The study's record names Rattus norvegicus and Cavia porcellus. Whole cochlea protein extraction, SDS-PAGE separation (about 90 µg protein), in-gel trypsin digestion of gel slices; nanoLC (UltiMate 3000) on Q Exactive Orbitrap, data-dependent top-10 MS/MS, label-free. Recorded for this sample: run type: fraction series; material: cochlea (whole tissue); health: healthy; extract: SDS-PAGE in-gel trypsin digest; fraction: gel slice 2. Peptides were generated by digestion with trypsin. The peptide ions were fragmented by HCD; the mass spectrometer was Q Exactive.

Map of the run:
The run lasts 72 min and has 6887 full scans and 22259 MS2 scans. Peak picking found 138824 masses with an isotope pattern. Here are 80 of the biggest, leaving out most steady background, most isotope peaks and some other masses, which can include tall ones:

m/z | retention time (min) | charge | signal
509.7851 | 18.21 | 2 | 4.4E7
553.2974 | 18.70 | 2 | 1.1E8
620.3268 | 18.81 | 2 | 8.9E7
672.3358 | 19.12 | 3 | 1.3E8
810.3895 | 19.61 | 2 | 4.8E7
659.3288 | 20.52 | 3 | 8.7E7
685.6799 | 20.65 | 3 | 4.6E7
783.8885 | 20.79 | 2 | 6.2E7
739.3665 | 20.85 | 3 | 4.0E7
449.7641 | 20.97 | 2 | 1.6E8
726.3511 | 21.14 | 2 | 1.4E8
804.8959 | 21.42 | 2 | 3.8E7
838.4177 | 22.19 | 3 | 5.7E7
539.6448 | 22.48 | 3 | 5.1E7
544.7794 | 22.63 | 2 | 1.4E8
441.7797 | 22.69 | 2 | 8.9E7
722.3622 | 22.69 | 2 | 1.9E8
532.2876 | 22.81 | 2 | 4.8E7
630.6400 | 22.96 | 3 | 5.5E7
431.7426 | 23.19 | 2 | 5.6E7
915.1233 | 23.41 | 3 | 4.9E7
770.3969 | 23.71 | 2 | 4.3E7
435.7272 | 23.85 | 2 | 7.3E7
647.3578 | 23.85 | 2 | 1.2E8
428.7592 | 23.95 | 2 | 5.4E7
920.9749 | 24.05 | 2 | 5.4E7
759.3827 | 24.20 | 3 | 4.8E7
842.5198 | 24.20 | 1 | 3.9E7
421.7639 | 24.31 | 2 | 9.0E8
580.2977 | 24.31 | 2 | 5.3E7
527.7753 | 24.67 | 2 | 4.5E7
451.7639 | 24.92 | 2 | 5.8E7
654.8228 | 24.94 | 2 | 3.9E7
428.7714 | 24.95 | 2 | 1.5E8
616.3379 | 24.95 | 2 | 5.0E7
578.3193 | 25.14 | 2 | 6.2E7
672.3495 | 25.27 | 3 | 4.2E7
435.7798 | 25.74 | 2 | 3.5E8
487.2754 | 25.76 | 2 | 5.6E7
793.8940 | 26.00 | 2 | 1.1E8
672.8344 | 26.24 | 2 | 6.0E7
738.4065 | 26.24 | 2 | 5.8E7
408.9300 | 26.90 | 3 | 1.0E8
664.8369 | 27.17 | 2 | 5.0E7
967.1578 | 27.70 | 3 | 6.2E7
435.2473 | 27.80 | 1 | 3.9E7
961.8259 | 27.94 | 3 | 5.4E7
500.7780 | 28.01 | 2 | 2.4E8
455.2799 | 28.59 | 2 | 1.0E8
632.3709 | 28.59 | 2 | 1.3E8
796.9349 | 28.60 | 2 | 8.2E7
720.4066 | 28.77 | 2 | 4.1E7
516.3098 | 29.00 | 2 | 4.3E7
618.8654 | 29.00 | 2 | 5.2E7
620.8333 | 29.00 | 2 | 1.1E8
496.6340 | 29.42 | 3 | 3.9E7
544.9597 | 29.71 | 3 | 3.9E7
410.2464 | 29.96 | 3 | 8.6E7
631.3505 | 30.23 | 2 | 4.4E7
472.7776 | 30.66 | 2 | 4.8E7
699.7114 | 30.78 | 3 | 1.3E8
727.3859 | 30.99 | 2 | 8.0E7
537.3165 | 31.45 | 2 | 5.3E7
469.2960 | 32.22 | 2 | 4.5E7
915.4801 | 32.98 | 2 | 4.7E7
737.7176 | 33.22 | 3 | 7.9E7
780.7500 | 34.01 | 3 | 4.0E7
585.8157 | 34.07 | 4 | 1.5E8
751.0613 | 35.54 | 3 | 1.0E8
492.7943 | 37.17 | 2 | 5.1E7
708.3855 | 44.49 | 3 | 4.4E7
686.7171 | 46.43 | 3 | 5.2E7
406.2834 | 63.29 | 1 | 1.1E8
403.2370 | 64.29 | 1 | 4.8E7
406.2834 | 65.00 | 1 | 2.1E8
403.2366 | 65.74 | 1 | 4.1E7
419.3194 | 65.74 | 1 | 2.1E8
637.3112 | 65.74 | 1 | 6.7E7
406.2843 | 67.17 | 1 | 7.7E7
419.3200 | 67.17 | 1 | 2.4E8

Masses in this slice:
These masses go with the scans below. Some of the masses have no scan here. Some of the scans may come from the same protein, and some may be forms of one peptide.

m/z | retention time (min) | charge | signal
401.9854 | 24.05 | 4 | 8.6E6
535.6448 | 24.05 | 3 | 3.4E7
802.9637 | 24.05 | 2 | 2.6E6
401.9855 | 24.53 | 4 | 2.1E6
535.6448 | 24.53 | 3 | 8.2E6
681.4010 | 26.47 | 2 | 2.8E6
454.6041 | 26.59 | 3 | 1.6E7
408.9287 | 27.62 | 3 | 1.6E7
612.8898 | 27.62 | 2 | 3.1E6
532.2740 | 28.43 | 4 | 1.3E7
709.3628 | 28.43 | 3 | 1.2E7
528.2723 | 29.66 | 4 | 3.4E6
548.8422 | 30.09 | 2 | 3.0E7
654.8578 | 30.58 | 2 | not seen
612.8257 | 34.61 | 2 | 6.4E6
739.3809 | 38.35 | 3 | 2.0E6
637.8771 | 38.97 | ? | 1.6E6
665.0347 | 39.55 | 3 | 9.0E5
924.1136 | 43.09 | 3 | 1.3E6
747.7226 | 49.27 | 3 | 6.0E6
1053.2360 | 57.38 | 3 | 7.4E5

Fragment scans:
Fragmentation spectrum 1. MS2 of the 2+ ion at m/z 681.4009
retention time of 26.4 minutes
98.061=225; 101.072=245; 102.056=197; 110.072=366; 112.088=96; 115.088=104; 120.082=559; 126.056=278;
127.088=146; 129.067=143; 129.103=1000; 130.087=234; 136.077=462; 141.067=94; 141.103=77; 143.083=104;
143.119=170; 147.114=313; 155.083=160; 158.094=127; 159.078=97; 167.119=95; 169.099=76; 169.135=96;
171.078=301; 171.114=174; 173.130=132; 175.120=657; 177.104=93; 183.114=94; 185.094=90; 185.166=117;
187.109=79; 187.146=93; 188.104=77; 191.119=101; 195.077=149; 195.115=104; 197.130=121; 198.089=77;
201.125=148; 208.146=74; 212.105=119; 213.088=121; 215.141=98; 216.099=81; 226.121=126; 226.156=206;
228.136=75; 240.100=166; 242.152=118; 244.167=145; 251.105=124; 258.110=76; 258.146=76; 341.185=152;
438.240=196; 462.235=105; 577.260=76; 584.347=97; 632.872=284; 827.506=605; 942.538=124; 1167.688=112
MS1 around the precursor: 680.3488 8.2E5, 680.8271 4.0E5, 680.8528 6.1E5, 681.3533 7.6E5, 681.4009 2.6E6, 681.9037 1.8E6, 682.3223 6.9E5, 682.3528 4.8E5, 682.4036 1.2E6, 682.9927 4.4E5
Fragment matches: 175.120 y1 +R | 827.506 y7 | 942.538 y8 +D | 1167.688 y10 +PK | 584.347 y10^2+ | 632.872 y11^2+ +P | 195.115 b2 +PP | 158.094 y1-NH3 | 177.104 b2-H2O | 167.119 a2 | 341.185 internal PKD | 438.240 internal PPKD | 102.056 E immonium | 112.088 R-NH3 immonium
Peptide: PPPKDPVIETIR (80%) / other (20%)
Protein: Alpha-1-inhibitor 3 (A1i3, P14046) (or a close relative), if the peptide is right

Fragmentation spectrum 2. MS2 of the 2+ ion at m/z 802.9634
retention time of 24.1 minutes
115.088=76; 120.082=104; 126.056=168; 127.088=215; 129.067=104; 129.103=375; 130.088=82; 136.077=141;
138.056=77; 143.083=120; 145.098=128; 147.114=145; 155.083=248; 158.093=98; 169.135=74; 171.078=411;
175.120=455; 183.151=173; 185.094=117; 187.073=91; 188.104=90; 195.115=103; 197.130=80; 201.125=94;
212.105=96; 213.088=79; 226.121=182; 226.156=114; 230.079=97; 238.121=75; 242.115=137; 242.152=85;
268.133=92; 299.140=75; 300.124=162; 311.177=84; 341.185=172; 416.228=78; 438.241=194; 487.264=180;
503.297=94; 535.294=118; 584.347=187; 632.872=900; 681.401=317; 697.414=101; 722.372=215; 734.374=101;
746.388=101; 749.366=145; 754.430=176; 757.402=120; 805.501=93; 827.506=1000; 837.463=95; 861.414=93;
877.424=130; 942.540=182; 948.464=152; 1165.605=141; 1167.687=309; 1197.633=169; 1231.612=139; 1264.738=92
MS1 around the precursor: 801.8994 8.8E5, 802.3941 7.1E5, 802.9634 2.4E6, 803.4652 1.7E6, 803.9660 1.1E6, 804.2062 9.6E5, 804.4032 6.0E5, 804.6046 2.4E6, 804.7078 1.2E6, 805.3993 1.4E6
Fragment matches: 175.120 y1 +R | 827.506 y7 | 942.540 y8 +D | 1167.687 y10 +PK | 584.347 y10^2+ | 1264.738 y11 +P | 632.872 y11^2+ | 681.401 y12^2+ +P | 341.185 b3 +KDP | 438.241 b4 +P | 535.294 b5 +P | 158.093 y1-NH3 | 226.121 b2-H2O
Peptide: KDPPPKDPVIETIR (99%)
Protein: Alpha-1-inhibitor 3 (A1i3, P14046) (or a close relative)

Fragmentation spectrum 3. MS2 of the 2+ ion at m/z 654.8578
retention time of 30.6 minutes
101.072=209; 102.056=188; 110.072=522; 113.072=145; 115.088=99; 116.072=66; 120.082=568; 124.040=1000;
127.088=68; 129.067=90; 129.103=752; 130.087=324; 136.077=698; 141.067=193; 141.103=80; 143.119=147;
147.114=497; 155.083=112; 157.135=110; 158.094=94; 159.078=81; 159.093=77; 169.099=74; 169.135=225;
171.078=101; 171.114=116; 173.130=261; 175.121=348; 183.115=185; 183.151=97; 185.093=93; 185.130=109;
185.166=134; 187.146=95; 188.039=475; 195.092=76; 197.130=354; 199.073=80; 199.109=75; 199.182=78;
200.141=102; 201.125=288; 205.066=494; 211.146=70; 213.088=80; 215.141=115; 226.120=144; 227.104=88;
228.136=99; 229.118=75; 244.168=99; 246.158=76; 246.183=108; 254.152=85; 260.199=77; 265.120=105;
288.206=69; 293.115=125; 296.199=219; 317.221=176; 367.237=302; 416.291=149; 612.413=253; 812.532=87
Fragment matches: 147.114 y1 +K | 246.183 y2 +V | 317.221 y3 +A | 416.291 y4 +V | 612.413 y6 +PV | 812.532 y8 +SL | 205.066 b2 +GM[Oxidation] | 129.103 y1-H2O | 130.087 y1-NH3 | 141.067 b2-CH4SO | 296.199 internal PVV | 367.237 internal PVVA | 102.056 E immonium | 136.077 Y immonium
Peptide: GM[Oxidation]YESLPVVAVK (99%)
Protein: Alpha-1-inhibitor 3 (A1i3, P14046)

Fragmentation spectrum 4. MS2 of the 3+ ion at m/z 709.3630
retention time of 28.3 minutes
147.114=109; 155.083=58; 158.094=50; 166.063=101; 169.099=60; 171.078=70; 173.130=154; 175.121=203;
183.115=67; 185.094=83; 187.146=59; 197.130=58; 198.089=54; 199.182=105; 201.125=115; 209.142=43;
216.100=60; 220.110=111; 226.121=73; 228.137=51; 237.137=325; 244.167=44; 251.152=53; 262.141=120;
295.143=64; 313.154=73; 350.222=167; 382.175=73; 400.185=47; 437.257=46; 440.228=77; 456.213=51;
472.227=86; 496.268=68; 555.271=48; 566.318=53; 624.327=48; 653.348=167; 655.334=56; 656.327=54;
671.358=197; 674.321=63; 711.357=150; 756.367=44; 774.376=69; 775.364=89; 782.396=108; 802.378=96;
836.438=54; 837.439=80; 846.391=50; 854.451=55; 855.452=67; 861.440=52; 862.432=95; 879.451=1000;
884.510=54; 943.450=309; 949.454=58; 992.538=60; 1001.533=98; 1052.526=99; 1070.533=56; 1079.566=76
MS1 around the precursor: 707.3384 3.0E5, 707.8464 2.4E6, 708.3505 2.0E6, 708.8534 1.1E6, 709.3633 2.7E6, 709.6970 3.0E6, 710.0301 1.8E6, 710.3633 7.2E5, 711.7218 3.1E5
Fragment matches: 175.121 y1 +R | 775.364 y6 | 846.391 y7 +A | 943.450 y8 +P | 472.227 y8^2+ | 237.137 b2 +VH | 350.222 b3 +L | 437.257 b4 +S | 671.358 b6 +FS | 855.452 b8 +PS | 1070.533 b10 +QS | 158.094 y1-NH3 | 496.268 y4-CH4SO | 624.327 y5-CH4SO | 782.396 y7-CH4SO | 879.451 y8-CH4SO | 440.228 y8-CH4SO^2+ | 992.538 y9-CH4SO | 1079.566 y10-CH4SO | 566.318 b5-H2O | 653.348 b6-H2O | 837.439 b8-H2O | 1052.526 b10-H2O | 711.357 b14-NH3^2+ | 209.142 a2 | 295.143 internal PSQ-H2O | 313.154 internal PSQ | 400.185 internal SPSQ
Peptide: VHLSFSPSQSLPASQTHM[Oxidation]R (99%)
Protein: Alpha-1-inhibitor 3 (A1i3, P14046) (or a close relative)

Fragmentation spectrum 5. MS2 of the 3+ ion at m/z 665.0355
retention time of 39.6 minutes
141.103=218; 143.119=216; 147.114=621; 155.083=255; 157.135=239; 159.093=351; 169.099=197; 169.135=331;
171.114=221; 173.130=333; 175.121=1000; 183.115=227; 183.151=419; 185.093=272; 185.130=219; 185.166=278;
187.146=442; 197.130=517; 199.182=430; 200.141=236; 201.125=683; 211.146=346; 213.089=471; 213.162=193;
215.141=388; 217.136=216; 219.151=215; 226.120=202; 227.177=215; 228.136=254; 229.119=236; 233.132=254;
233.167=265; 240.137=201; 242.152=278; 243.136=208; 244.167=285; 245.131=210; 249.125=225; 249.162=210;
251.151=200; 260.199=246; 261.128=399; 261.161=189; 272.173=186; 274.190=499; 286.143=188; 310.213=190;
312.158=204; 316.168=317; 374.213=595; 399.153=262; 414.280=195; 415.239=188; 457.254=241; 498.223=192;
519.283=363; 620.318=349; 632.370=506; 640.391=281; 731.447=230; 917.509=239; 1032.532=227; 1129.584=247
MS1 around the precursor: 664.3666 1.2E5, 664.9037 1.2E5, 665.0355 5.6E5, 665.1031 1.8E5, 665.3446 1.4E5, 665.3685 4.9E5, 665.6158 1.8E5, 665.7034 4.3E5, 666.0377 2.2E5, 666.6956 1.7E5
Fragment matches: 147.114 y1 +K | 519.283 y5 | 632.370 y6 +I | 731.447 y7 +V | 917.509 y9 +GE | 1032.532 y10 +D | 1129.584 y11 +P | 261.128 b2 +M[Oxidation]L | 374.213 b3 +I | 197.130 b2-CH4SO | 620.318 b5-H2O | 233.132 a2
Peptide: M[Oxidation]LIYTILPDGEVIADSVK (90%)
Protein: Alpha-1-inhibitor 3 (A1i3, P14046) (or a close relative)

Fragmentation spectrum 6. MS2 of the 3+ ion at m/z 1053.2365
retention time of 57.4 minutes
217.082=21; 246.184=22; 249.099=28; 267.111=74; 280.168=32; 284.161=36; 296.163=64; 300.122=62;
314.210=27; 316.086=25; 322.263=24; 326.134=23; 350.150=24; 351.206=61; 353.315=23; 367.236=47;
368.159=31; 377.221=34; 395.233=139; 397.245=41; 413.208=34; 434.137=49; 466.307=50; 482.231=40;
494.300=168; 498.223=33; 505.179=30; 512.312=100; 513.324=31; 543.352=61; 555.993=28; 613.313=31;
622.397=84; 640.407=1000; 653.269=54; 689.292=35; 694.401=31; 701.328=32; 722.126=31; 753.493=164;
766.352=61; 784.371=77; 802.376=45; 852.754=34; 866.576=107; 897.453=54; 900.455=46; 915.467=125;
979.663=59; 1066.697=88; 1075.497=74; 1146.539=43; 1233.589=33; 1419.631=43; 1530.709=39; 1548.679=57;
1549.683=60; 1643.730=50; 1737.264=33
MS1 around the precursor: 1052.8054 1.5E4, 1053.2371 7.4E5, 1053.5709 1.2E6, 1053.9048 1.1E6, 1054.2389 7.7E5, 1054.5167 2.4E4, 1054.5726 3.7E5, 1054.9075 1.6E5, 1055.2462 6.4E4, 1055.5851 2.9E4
Fragment matches: 246.184 y2 +VK | 543.352 y5 +PTV | 640.407 y6 +P | 753.493 y7 +L | 866.576 y8 +L | 979.663 y9 +L | 1066.697 y10 +S | 267.111 b2 +EH | 368.159 b3 +T | 689.292 b6 +FSS | 802.376 b7 +L | 915.467 b8 +L | 1075.497 b9 +C[Carbamidomethyl] | 1146.539 b10 +A | 1419.631 b13 +SDA | 1548.679 b14 +E | 622.397 y6-H2O | 249.099 b2-H2O | 350.150 b3-H2O | 784.371 b7-H2O | 897.453 b8-H2O | 217.082 internal SE | 296.163 internal PPT | 314.210 internal SLL | 395.233 internal PPTV | 397.245 internal PTVV | 434.137 internal C[Carbamidomethyl]ASD | 494.300 internal PPTVV | 1549.683 b14 iso1
Peptide: EHTFSSLLC[Carbamidomethyl]ASDAELSETLSLLLPPTVVK (99%)
Protein: Alpha-1-inhibitor 3 (A1i3, P14046) (or a close relative)

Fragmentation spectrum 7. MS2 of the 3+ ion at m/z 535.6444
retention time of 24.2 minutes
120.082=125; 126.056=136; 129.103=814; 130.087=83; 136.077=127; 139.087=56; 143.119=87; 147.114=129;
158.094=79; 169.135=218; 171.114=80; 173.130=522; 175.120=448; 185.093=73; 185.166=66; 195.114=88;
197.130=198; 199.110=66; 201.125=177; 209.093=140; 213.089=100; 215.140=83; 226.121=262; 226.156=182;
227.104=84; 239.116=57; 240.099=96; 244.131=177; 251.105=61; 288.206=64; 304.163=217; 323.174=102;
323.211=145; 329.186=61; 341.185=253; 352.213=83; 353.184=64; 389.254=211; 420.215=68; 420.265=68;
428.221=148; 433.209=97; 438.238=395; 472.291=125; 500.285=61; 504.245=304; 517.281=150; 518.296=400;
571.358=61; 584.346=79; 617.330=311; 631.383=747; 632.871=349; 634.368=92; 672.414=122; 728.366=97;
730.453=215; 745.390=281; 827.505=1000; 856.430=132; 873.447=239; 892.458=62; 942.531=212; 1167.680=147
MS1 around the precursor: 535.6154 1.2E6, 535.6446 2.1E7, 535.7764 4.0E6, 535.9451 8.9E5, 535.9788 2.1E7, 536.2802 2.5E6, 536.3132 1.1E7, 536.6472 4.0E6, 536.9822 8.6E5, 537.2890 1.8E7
Same neutral mass as scan 2, at another charge and at about the same time. The peaks in common include scan 2's b3, b4, y1, y7, y8, y10, y10^2+ and y11^2+.
Fragment matches: 175.120 y1 +R | 288.206 y2 +I | 389.254 y3 +T | 518.296 y4 +E | 631.383 y5 +I | 730.453 y6 +V | 827.505 y7 +P | 942.531 y8 +D | 1167.680 y10 +PK | 584.346 y10^2+ | 632.871 y11^2+ +P | 244.131 b2 +KD | 341.185 b3 +P | 438.238 b4 +P | 158.094 y1-NH3 | 500.285 y4-H2O | 226.121 b2-H2O | 227.104 b2-NH3 | 323.174 b3-H2O | 517.281 b5-H2O | 169.135 internal PV-CO | 185.093 internal DP-CO | 195.114 internal PP | 197.130 internal PV | 213.089 internal DP | 215.140 internal TI | 226.156 internal PK | 323.211 internal PPK | 420.265 internal PPPK
Peptide: KDPPPKDPVIETIR (99%)
Protein: Alpha-1-inhibitor 3 (A1i3, P14046) (or a close relative)

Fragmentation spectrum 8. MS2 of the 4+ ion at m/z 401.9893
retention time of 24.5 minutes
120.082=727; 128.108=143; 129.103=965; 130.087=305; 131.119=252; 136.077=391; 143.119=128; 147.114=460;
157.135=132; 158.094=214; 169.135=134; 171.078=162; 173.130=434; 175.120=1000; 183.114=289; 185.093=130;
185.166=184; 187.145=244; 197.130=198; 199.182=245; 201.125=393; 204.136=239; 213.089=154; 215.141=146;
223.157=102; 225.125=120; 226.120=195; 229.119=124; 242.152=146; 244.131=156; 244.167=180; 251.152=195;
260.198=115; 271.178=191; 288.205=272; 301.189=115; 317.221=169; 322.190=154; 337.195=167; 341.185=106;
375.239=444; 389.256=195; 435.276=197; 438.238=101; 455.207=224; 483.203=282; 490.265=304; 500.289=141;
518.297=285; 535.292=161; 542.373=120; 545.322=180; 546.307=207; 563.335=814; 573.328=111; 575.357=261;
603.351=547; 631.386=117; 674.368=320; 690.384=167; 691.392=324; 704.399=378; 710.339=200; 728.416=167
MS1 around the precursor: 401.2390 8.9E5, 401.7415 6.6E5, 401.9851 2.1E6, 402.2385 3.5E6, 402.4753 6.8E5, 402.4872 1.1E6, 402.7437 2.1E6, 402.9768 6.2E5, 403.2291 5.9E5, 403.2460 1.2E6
Same neutral mass as scan 2, in a different charge state and at about the same time. The peaks in common include that scan's b3, b4, b5 and y1.
Fragment matches: 175.120 y1 +R | 288.205 y2 +I | 389.256 y3 +T | 518.297 y4 +E | 631.386 y5 +I | 244.131 b2 +KD | 341.185 b3 +P | 438.238 b4 +P | 535.292 b5 +P | 158.094 y1-NH3 | 271.178 y2-NH3 | 500.289 y4-H2O | 226.120 b2-H2O
Peptide: KDPPPKDPVIETIR (99%)
Protein: Alpha-1-inhibitor 3 (A1i3, P14046) (or a close relative)

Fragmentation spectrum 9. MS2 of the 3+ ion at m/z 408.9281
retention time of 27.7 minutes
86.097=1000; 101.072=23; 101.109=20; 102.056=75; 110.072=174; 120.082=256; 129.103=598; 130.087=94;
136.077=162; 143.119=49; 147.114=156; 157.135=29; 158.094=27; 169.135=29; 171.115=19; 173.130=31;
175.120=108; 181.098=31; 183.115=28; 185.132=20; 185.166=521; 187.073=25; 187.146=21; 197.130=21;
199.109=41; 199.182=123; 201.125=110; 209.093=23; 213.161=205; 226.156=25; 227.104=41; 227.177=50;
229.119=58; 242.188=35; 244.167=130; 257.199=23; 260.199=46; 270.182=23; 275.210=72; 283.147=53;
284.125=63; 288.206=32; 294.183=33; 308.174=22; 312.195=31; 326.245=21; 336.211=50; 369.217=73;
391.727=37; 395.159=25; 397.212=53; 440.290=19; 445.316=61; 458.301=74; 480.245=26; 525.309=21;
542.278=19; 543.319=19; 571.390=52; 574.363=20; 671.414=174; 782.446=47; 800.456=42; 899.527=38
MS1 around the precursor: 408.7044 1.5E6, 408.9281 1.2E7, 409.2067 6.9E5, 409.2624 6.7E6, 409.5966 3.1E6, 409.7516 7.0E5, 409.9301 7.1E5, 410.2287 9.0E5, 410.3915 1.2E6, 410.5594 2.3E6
Fragment matches: 147.114 y1 +K | 275.210 y2 +K | 445.316 y4 +GI | 574.363 y5 +E | 671.414 y6 +P | 336.211 y6^2+ | 800.456 y7 +E | 899.527 y8 +V | 213.161 b2 +VL | 326.245 b3 +I | 129.103 y1-H2O | 130.087 y1-NH3 | 257.199 y2-H2O | 782.446 y7-H2O | 391.727 y7-H2O^2+ | 185.166 a2 | 143.119 internal GI-CO | 171.115 internal GI | 187.073 internal EG | 199.109 internal EP-CO | 199.182 internal LI-CO | 201.125 internal VE-CO | 209.093 internal EP-H2O | 227.104 internal EP | 227.177 internal LI | 229.119 internal VE | 242.188 internal IK | 284.125 internal PEG | 397.212 internal PEGI | 525.309 internal PEGIK | 86.097 L/I immonium | 101.109 K immonium | 102.056 E immonium
Peptide: VLIVEPEGIKK (99%)
Protein: Alpha-1-inhibitor 3 (A1i3, P14046) (or a close relative)

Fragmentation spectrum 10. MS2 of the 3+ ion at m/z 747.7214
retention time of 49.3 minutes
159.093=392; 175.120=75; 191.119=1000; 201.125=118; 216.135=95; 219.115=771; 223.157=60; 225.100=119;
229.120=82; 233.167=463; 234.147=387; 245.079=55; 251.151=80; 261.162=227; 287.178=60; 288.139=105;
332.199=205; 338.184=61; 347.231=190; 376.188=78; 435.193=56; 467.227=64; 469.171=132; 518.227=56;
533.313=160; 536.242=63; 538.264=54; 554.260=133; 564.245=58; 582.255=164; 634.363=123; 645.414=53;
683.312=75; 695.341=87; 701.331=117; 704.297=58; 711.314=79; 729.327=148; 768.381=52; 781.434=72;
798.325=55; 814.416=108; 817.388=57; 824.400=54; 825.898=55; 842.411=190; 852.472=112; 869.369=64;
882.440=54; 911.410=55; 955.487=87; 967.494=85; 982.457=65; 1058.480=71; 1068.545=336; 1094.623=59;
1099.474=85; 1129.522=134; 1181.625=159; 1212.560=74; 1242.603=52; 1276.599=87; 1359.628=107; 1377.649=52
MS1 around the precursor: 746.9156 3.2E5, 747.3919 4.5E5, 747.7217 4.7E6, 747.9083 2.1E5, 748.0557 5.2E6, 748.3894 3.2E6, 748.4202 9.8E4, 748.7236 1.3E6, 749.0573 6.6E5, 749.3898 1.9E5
Fragment matches: 234.147 y2 +SK | 347.231 y3 +L | 533.313 y4 +W | 634.363 y5 +T | 781.434 y6 +F | 852.472 y7 +A | 967.494 y8 +D | 1068.545 y9 +T | 1181.625 y10 +I | 955.487 y16^2+ | 219.115 b2 +AF | 332.199 b3 +I | 695.341 b12^2+ | 216.135 y2-H2O | 191.119 a2 | 201.125 internal LS | 223.157 internal HI-CO | 225.100 internal SH | 229.120 internal ID | 233.167 internal FI-CO | 245.079 internal DE | 251.151 internal HI | 261.162 internal FI | 288.139 internal TW | 338.184 internal SHI | 376.188 internal FID | 435.193 internal TDAF | 467.227 internal ESHI | 469.171 internal DESH | 159.093 W immonium
Peptide: AFIFIDESHITDAFTWLSK (99%)
Protein: Alpha-1-inhibitor 3 (A1i3, P14046) (or a close relative)

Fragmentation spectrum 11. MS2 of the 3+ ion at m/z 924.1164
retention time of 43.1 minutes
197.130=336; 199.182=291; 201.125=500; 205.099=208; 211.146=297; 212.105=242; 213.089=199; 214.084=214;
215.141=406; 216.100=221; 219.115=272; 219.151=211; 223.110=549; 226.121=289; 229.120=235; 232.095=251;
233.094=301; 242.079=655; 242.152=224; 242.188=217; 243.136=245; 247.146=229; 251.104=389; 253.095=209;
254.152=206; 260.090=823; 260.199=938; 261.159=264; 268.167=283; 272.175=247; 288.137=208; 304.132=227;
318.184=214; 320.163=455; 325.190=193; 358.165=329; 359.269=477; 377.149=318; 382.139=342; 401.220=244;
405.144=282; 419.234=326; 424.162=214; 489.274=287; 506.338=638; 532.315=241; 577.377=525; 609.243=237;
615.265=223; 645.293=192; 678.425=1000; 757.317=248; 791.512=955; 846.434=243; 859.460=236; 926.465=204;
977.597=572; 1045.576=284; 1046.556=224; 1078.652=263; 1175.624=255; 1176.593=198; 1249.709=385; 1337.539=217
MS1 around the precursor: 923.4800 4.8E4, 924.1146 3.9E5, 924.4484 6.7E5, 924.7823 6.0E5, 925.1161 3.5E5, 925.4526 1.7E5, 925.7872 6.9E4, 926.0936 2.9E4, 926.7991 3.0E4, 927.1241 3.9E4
Fragment matches: 260.199 y2 +LK | 359.269 y3 +V | 506.338 y4 +F | 577.377 y5 +A | 678.425 y6 +T | 791.512 y7 +L | 977.597 y8 +W | 1078.652 y9 +T | 1249.709 y11 +GN | 260.090 b3 +DGS | 242.188 y2-H2O | 242.079 b3-H2O | 405.144 b4-H2O | 232.095 a3 | 318.184 internal AFV | 320.163 internal TAF | 401.220 internal TWL | 419.234 internal TAFV | 424.162 internal GDHN
Peptide: DGSYSAFGDHNGQGQGNTWLTAFVLK (90%)
Protein: Alpha-1-inhibitor 3 (A1i3, P14046) (or a close relative)

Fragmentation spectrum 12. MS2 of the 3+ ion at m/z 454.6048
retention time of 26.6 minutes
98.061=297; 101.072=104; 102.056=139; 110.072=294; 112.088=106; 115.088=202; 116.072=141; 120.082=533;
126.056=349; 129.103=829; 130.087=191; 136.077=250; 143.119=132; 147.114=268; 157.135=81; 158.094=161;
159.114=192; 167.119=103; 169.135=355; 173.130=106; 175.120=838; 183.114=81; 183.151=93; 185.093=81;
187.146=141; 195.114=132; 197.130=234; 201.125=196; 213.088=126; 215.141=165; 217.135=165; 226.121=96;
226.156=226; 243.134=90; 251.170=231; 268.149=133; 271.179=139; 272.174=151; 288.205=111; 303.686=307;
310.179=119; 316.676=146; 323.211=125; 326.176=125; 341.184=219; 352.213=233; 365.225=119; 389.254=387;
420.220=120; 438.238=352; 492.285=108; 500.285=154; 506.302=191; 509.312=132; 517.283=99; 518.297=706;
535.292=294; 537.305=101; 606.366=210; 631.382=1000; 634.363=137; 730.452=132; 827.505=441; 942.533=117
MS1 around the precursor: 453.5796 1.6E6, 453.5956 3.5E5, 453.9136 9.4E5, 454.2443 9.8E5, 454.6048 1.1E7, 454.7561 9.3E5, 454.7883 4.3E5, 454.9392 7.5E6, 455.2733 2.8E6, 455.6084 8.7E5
Relative to scan 7, this peptide measures about 243.12 Da lighter. Recurring here: scan 7's y1, y2, y3, y4, y5, y6, y7 and y8. Moved by the same mass: scan 7's b4 to 195.114 (b2 here).
Fragment matches: 175.120 y1 +R | 288.205 y2 +I | 389.254 y3 +T | 518.297 y4 +E | 631.382 y5 +I | 730.452 y6 +V | 827.505 y7 +P | 942.533 y8 +D | 195.114 b2 +PP | 535.292 b5 +PKD | 268.149 b5^2+ | 316.676 b6^2+ +P | 158.094 y1-NH3 | 271.179 y2-NH3 | 500.285 y4-H2O | 517.283 b5-H2O | 167.119 a2 | 323.211 internal PPK | 341.184 internal PKD | 438.238 internal PPKD | 537.305 internal PKDPV | 634.363 internal PPKDPV | 102.056 E immonium | 112.088 R-NH3 immonium
Peptide: PPPKDPVIETIR (99%)
Protein: Alpha-1-inhibitor 3 (A1i3, P14046) (or a close relative)

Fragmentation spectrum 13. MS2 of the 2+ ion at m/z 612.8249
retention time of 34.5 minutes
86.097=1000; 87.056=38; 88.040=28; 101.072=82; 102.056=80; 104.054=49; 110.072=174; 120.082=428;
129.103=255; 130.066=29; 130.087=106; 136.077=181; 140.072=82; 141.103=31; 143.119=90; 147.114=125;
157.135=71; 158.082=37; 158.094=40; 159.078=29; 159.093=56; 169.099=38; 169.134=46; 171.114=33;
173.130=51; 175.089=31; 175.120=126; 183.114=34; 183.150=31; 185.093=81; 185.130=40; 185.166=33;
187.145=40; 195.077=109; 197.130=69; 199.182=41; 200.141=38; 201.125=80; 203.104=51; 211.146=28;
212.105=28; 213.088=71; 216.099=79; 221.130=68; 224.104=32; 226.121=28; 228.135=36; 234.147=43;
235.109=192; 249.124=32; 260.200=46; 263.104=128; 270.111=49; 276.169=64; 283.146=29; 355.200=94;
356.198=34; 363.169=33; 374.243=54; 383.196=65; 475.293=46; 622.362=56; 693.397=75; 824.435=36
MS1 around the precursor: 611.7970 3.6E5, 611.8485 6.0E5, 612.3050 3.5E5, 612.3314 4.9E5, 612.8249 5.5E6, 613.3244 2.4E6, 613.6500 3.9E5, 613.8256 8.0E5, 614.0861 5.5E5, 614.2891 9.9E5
Fragment matches: 147.114 y1 +K | 260.200 y2 +L | 374.243 y3 +N | 475.293 y4 +T | 622.362 y5 +F | 693.397 y6 +A | 824.435 y7 +M | 129.103 y1-H2O | 130.087 y1-NH3 | 213.088 b2-H2O | 270.111 b3-H2O | 383.196 b4-H2O | 102.056 a1 | 203.104 a2 | 143.119 internal GL-CO | 159.078 internal TG | 171.114 internal GL | 200.141 internal NL-CO | 216.099 internal TN | 221.130 internal FT-CO | 228.135 internal NL | 249.124 internal FT | 363.169 internal FTN | 86.097 L/I immonium | 87.056 N immonium | 104.054 M immonium | 120.082 F immonium
Peptide: ETGLMAFTNLK (99%)
Protein: Alpha-1-inhibitor 3 (A1i3, P14046)

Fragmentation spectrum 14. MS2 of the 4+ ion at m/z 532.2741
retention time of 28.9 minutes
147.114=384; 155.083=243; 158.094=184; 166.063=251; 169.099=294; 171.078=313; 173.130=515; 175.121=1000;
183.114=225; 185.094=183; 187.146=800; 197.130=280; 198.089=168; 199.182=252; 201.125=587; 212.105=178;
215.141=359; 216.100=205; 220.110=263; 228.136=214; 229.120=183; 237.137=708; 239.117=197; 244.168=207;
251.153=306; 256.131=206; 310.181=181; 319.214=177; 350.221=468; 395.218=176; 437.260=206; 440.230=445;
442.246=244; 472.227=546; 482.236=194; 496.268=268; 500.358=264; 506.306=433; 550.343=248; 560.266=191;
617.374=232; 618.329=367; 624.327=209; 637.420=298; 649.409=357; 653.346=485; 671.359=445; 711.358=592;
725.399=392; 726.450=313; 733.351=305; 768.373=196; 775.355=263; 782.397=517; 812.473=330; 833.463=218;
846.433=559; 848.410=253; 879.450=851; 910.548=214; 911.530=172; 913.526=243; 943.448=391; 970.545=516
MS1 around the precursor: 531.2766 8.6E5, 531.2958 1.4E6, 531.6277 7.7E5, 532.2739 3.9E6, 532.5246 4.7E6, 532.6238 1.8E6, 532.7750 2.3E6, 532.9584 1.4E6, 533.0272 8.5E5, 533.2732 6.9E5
Same neutral mass as scan 4, in a different charge state. Recurring here: that scan's b2, b3, b4, b6, y1, y6, y8 and y8^2+.
Fragment matches: 175.121 y1 +R | 560.266 y4 +THM[Oxidation] | 775.355 y6 +SQ | 943.448 y8 +PA | 472.227 y8^2+ | 237.137 b2 +VH | 350.221 b3 +L | 437.260 b4 +S | 671.359 b6 +FS | 158.094 y1-NH3 | 395.218 y3-CH4SO | 496.268 y4-CH4SO | 624.327 y5-CH4SO | 782.397 y7-CH4SO | 879.450 y8-CH4SO | 440.230 y8-CH4SO^2+ | 653.346 b6-H2O | 711.358 b14-NH3^2+ | 256.131 internal PAS
Peptide: VHLSFSPSQSLPASQTHM[Oxidation]R (90%)
Protein: Alpha-1-inhibitor 3 (A1i3, P14046) (or a close relative)

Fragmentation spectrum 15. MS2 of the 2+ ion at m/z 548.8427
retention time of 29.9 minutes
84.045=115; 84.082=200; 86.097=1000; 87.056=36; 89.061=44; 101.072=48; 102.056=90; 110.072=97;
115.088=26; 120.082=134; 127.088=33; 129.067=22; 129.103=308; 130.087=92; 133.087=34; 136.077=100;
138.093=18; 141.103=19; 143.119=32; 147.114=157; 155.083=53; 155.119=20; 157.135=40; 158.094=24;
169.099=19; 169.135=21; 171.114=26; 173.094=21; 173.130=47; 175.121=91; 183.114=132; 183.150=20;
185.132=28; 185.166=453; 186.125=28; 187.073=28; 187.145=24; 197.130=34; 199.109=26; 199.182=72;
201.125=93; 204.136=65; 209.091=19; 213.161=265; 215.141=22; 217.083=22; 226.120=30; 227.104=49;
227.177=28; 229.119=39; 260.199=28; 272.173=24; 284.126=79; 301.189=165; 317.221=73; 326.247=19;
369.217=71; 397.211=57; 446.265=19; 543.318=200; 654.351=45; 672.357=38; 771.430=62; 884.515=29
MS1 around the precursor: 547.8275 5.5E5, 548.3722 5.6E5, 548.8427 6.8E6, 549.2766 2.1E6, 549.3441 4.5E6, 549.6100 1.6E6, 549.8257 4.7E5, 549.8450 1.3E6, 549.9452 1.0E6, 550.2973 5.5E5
Compared with scan 9, this peptide measures about 128.09 Da lighter. Recurring here: scan 9's b2, b3 and y1. Shifted by that mass: that scan's y4 to 317.221 (y3 here), y5 to 446.265 (y4 here), y6 to 543.318 (y5 here), y7 to 672.357 (y6 here), y8 to 771.430 (y7 here).
Fragment matches: 147.114 y1 +K | 260.199 y2 +I | 317.221 y3 +G | 446.265 y4 +E | 543.318 y5 +P | 672.357 y6 +E | 771.430 y7 +V | 884.515 y8 +I | 213.161 b2 +VL | 326.247 b3 +I | 129.103 y1-H2O | 130.087 y1-NH3 | 654.351 y6-H2O | 185.166 a2 | 143.119 internal GI-CO | 171.114 internal GI | 187.073 internal EG | 199.109 internal EP-CO | 199.182 internal LI-CO | 201.125 internal VE-CO | 227.104 internal EP | 227.177 internal LI | 229.119 internal VE | 284.126 internal PEG | 397.211 internal PEGI | 84.045 E-H2O immonium | 84.082 K-NH3 immonium | 86.097 L/I immonium | 102.056 E immonium
Peptide: VLIVEPEGIK (99%)
Protein: Alpha-1-inhibitor 3 (A1i3, P14046) (or a close relative)

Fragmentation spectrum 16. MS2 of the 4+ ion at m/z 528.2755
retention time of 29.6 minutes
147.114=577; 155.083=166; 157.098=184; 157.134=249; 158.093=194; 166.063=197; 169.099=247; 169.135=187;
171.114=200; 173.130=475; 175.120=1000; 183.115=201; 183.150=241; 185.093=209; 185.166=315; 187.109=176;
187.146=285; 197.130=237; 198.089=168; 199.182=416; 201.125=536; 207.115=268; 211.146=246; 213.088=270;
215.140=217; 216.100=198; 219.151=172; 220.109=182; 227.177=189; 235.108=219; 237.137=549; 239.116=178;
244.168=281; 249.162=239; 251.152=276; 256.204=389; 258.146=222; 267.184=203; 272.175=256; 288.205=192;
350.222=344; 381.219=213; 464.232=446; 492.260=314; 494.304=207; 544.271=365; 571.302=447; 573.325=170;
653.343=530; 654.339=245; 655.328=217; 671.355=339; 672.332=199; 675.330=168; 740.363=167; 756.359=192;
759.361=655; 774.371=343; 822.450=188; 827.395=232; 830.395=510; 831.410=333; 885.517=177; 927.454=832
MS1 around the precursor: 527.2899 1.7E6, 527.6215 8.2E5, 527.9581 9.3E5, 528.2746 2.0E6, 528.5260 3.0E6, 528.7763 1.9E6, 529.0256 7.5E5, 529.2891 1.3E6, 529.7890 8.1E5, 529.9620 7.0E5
Compared with scan 4, the neutral mass is about 15.99 Da lighter. Recurring here: that scan's b2, b3, b6 and y1. Moved by the same mass, divided by the ion's charge: scan 4's y6 to 759.361, y7 to 830.395, y8 to 927.454, y8^2+ to 464.232.
Fragment matches: 175.120 y1 +R | 544.271 y4 +THM | 672.332 y5 +Q | 759.361 y6 +S | 830.395 y7 +A | 927.454 y8 +P | 464.232 y8^2+ | 237.137 b2 +VH | 350.222 b3 +L | 671.355 b6 +SFS | 492.260 b9^2+ +PSQ | 158.093 y1-NH3 | 653.343 b6-H2O
Peptide: VHLSFSPSQSLPASQTHMR (99%)
Protein: Alpha-1-inhibitor 3 (A1i3, P14046) (or a close relative)

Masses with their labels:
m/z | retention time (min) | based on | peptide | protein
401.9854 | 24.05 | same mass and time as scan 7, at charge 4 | KDPPPKDPVIETIR | A1i3 (or a close relative)
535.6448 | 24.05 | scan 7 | KDPPPKDPVIETIR | A1i3 (or a close relative)
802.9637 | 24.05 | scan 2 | KDPPPKDPVIETIR | A1i3 (or a close relative)
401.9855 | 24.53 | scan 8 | KDPPPKDPVIETIR | A1i3 (or a close relative)
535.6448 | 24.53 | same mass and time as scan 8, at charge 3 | KDPPPKDPVIETIR | A1i3 (or a close relative)
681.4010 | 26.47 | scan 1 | PPPKDPVIETIR (uncertain) | A1i3 (or a close relative), if the peptide is right
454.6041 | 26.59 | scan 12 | PPPKDPVIETIR | A1i3 (or a close relative)
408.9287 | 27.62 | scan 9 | VLIVEPEGIKK | A1i3 (or a close relative)
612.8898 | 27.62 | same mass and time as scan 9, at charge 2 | VLIVEPEGIKK | A1i3 (or a close relative)
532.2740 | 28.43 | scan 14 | VHLSFSPSQSLPASQTHM[Oxidation]R | A1i3 (or a close relative)
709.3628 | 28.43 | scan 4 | VHLSFSPSQSLPASQTHM[Oxidation]R | A1i3 (or a close relative)
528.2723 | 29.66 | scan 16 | VHLSFSPSQSLPASQTHMR | A1i3 (or a close relative)
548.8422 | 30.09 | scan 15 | VLIVEPEGIK | A1i3 (or a close relative)
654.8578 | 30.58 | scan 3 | GM[Oxidation]YESLPVVAVK | A1i3
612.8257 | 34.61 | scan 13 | ETGLMAFTNLK | A1i3
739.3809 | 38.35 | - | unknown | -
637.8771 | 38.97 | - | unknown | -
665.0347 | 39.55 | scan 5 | M[Oxidation]LIYTILPDGEVIADSVK | A1i3 (or a close relative)
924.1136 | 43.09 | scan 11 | DGSYSAFGDHNGQGQGNTWLTAFVLK | A1i3 (or a close relative)
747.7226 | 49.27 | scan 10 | AFIFIDESHITDAFTWLSK | A1i3 (or a close relative)
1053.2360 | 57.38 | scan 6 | EHTFSSLLC[Carbamidomethyl]ASDAELSETLSLLLPPTVVK | A1i3 (or a close relative)

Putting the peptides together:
- Scans 2, 3, 4, 5, 6, 7, 8, 9, 10, 11, 12, 13, 14, 15 and 16: 11 peptides of Alpha-1-inhibitor 3 (A1i3, P14046). These scans cover residues 540-557, 568-586, 661-671, 701-712, 722-735, 905-944, 1025-1050 and 1057-1075 of its 1477 residues. 9 of the peptides could also come from a close relative. Scan 1 may belong here too.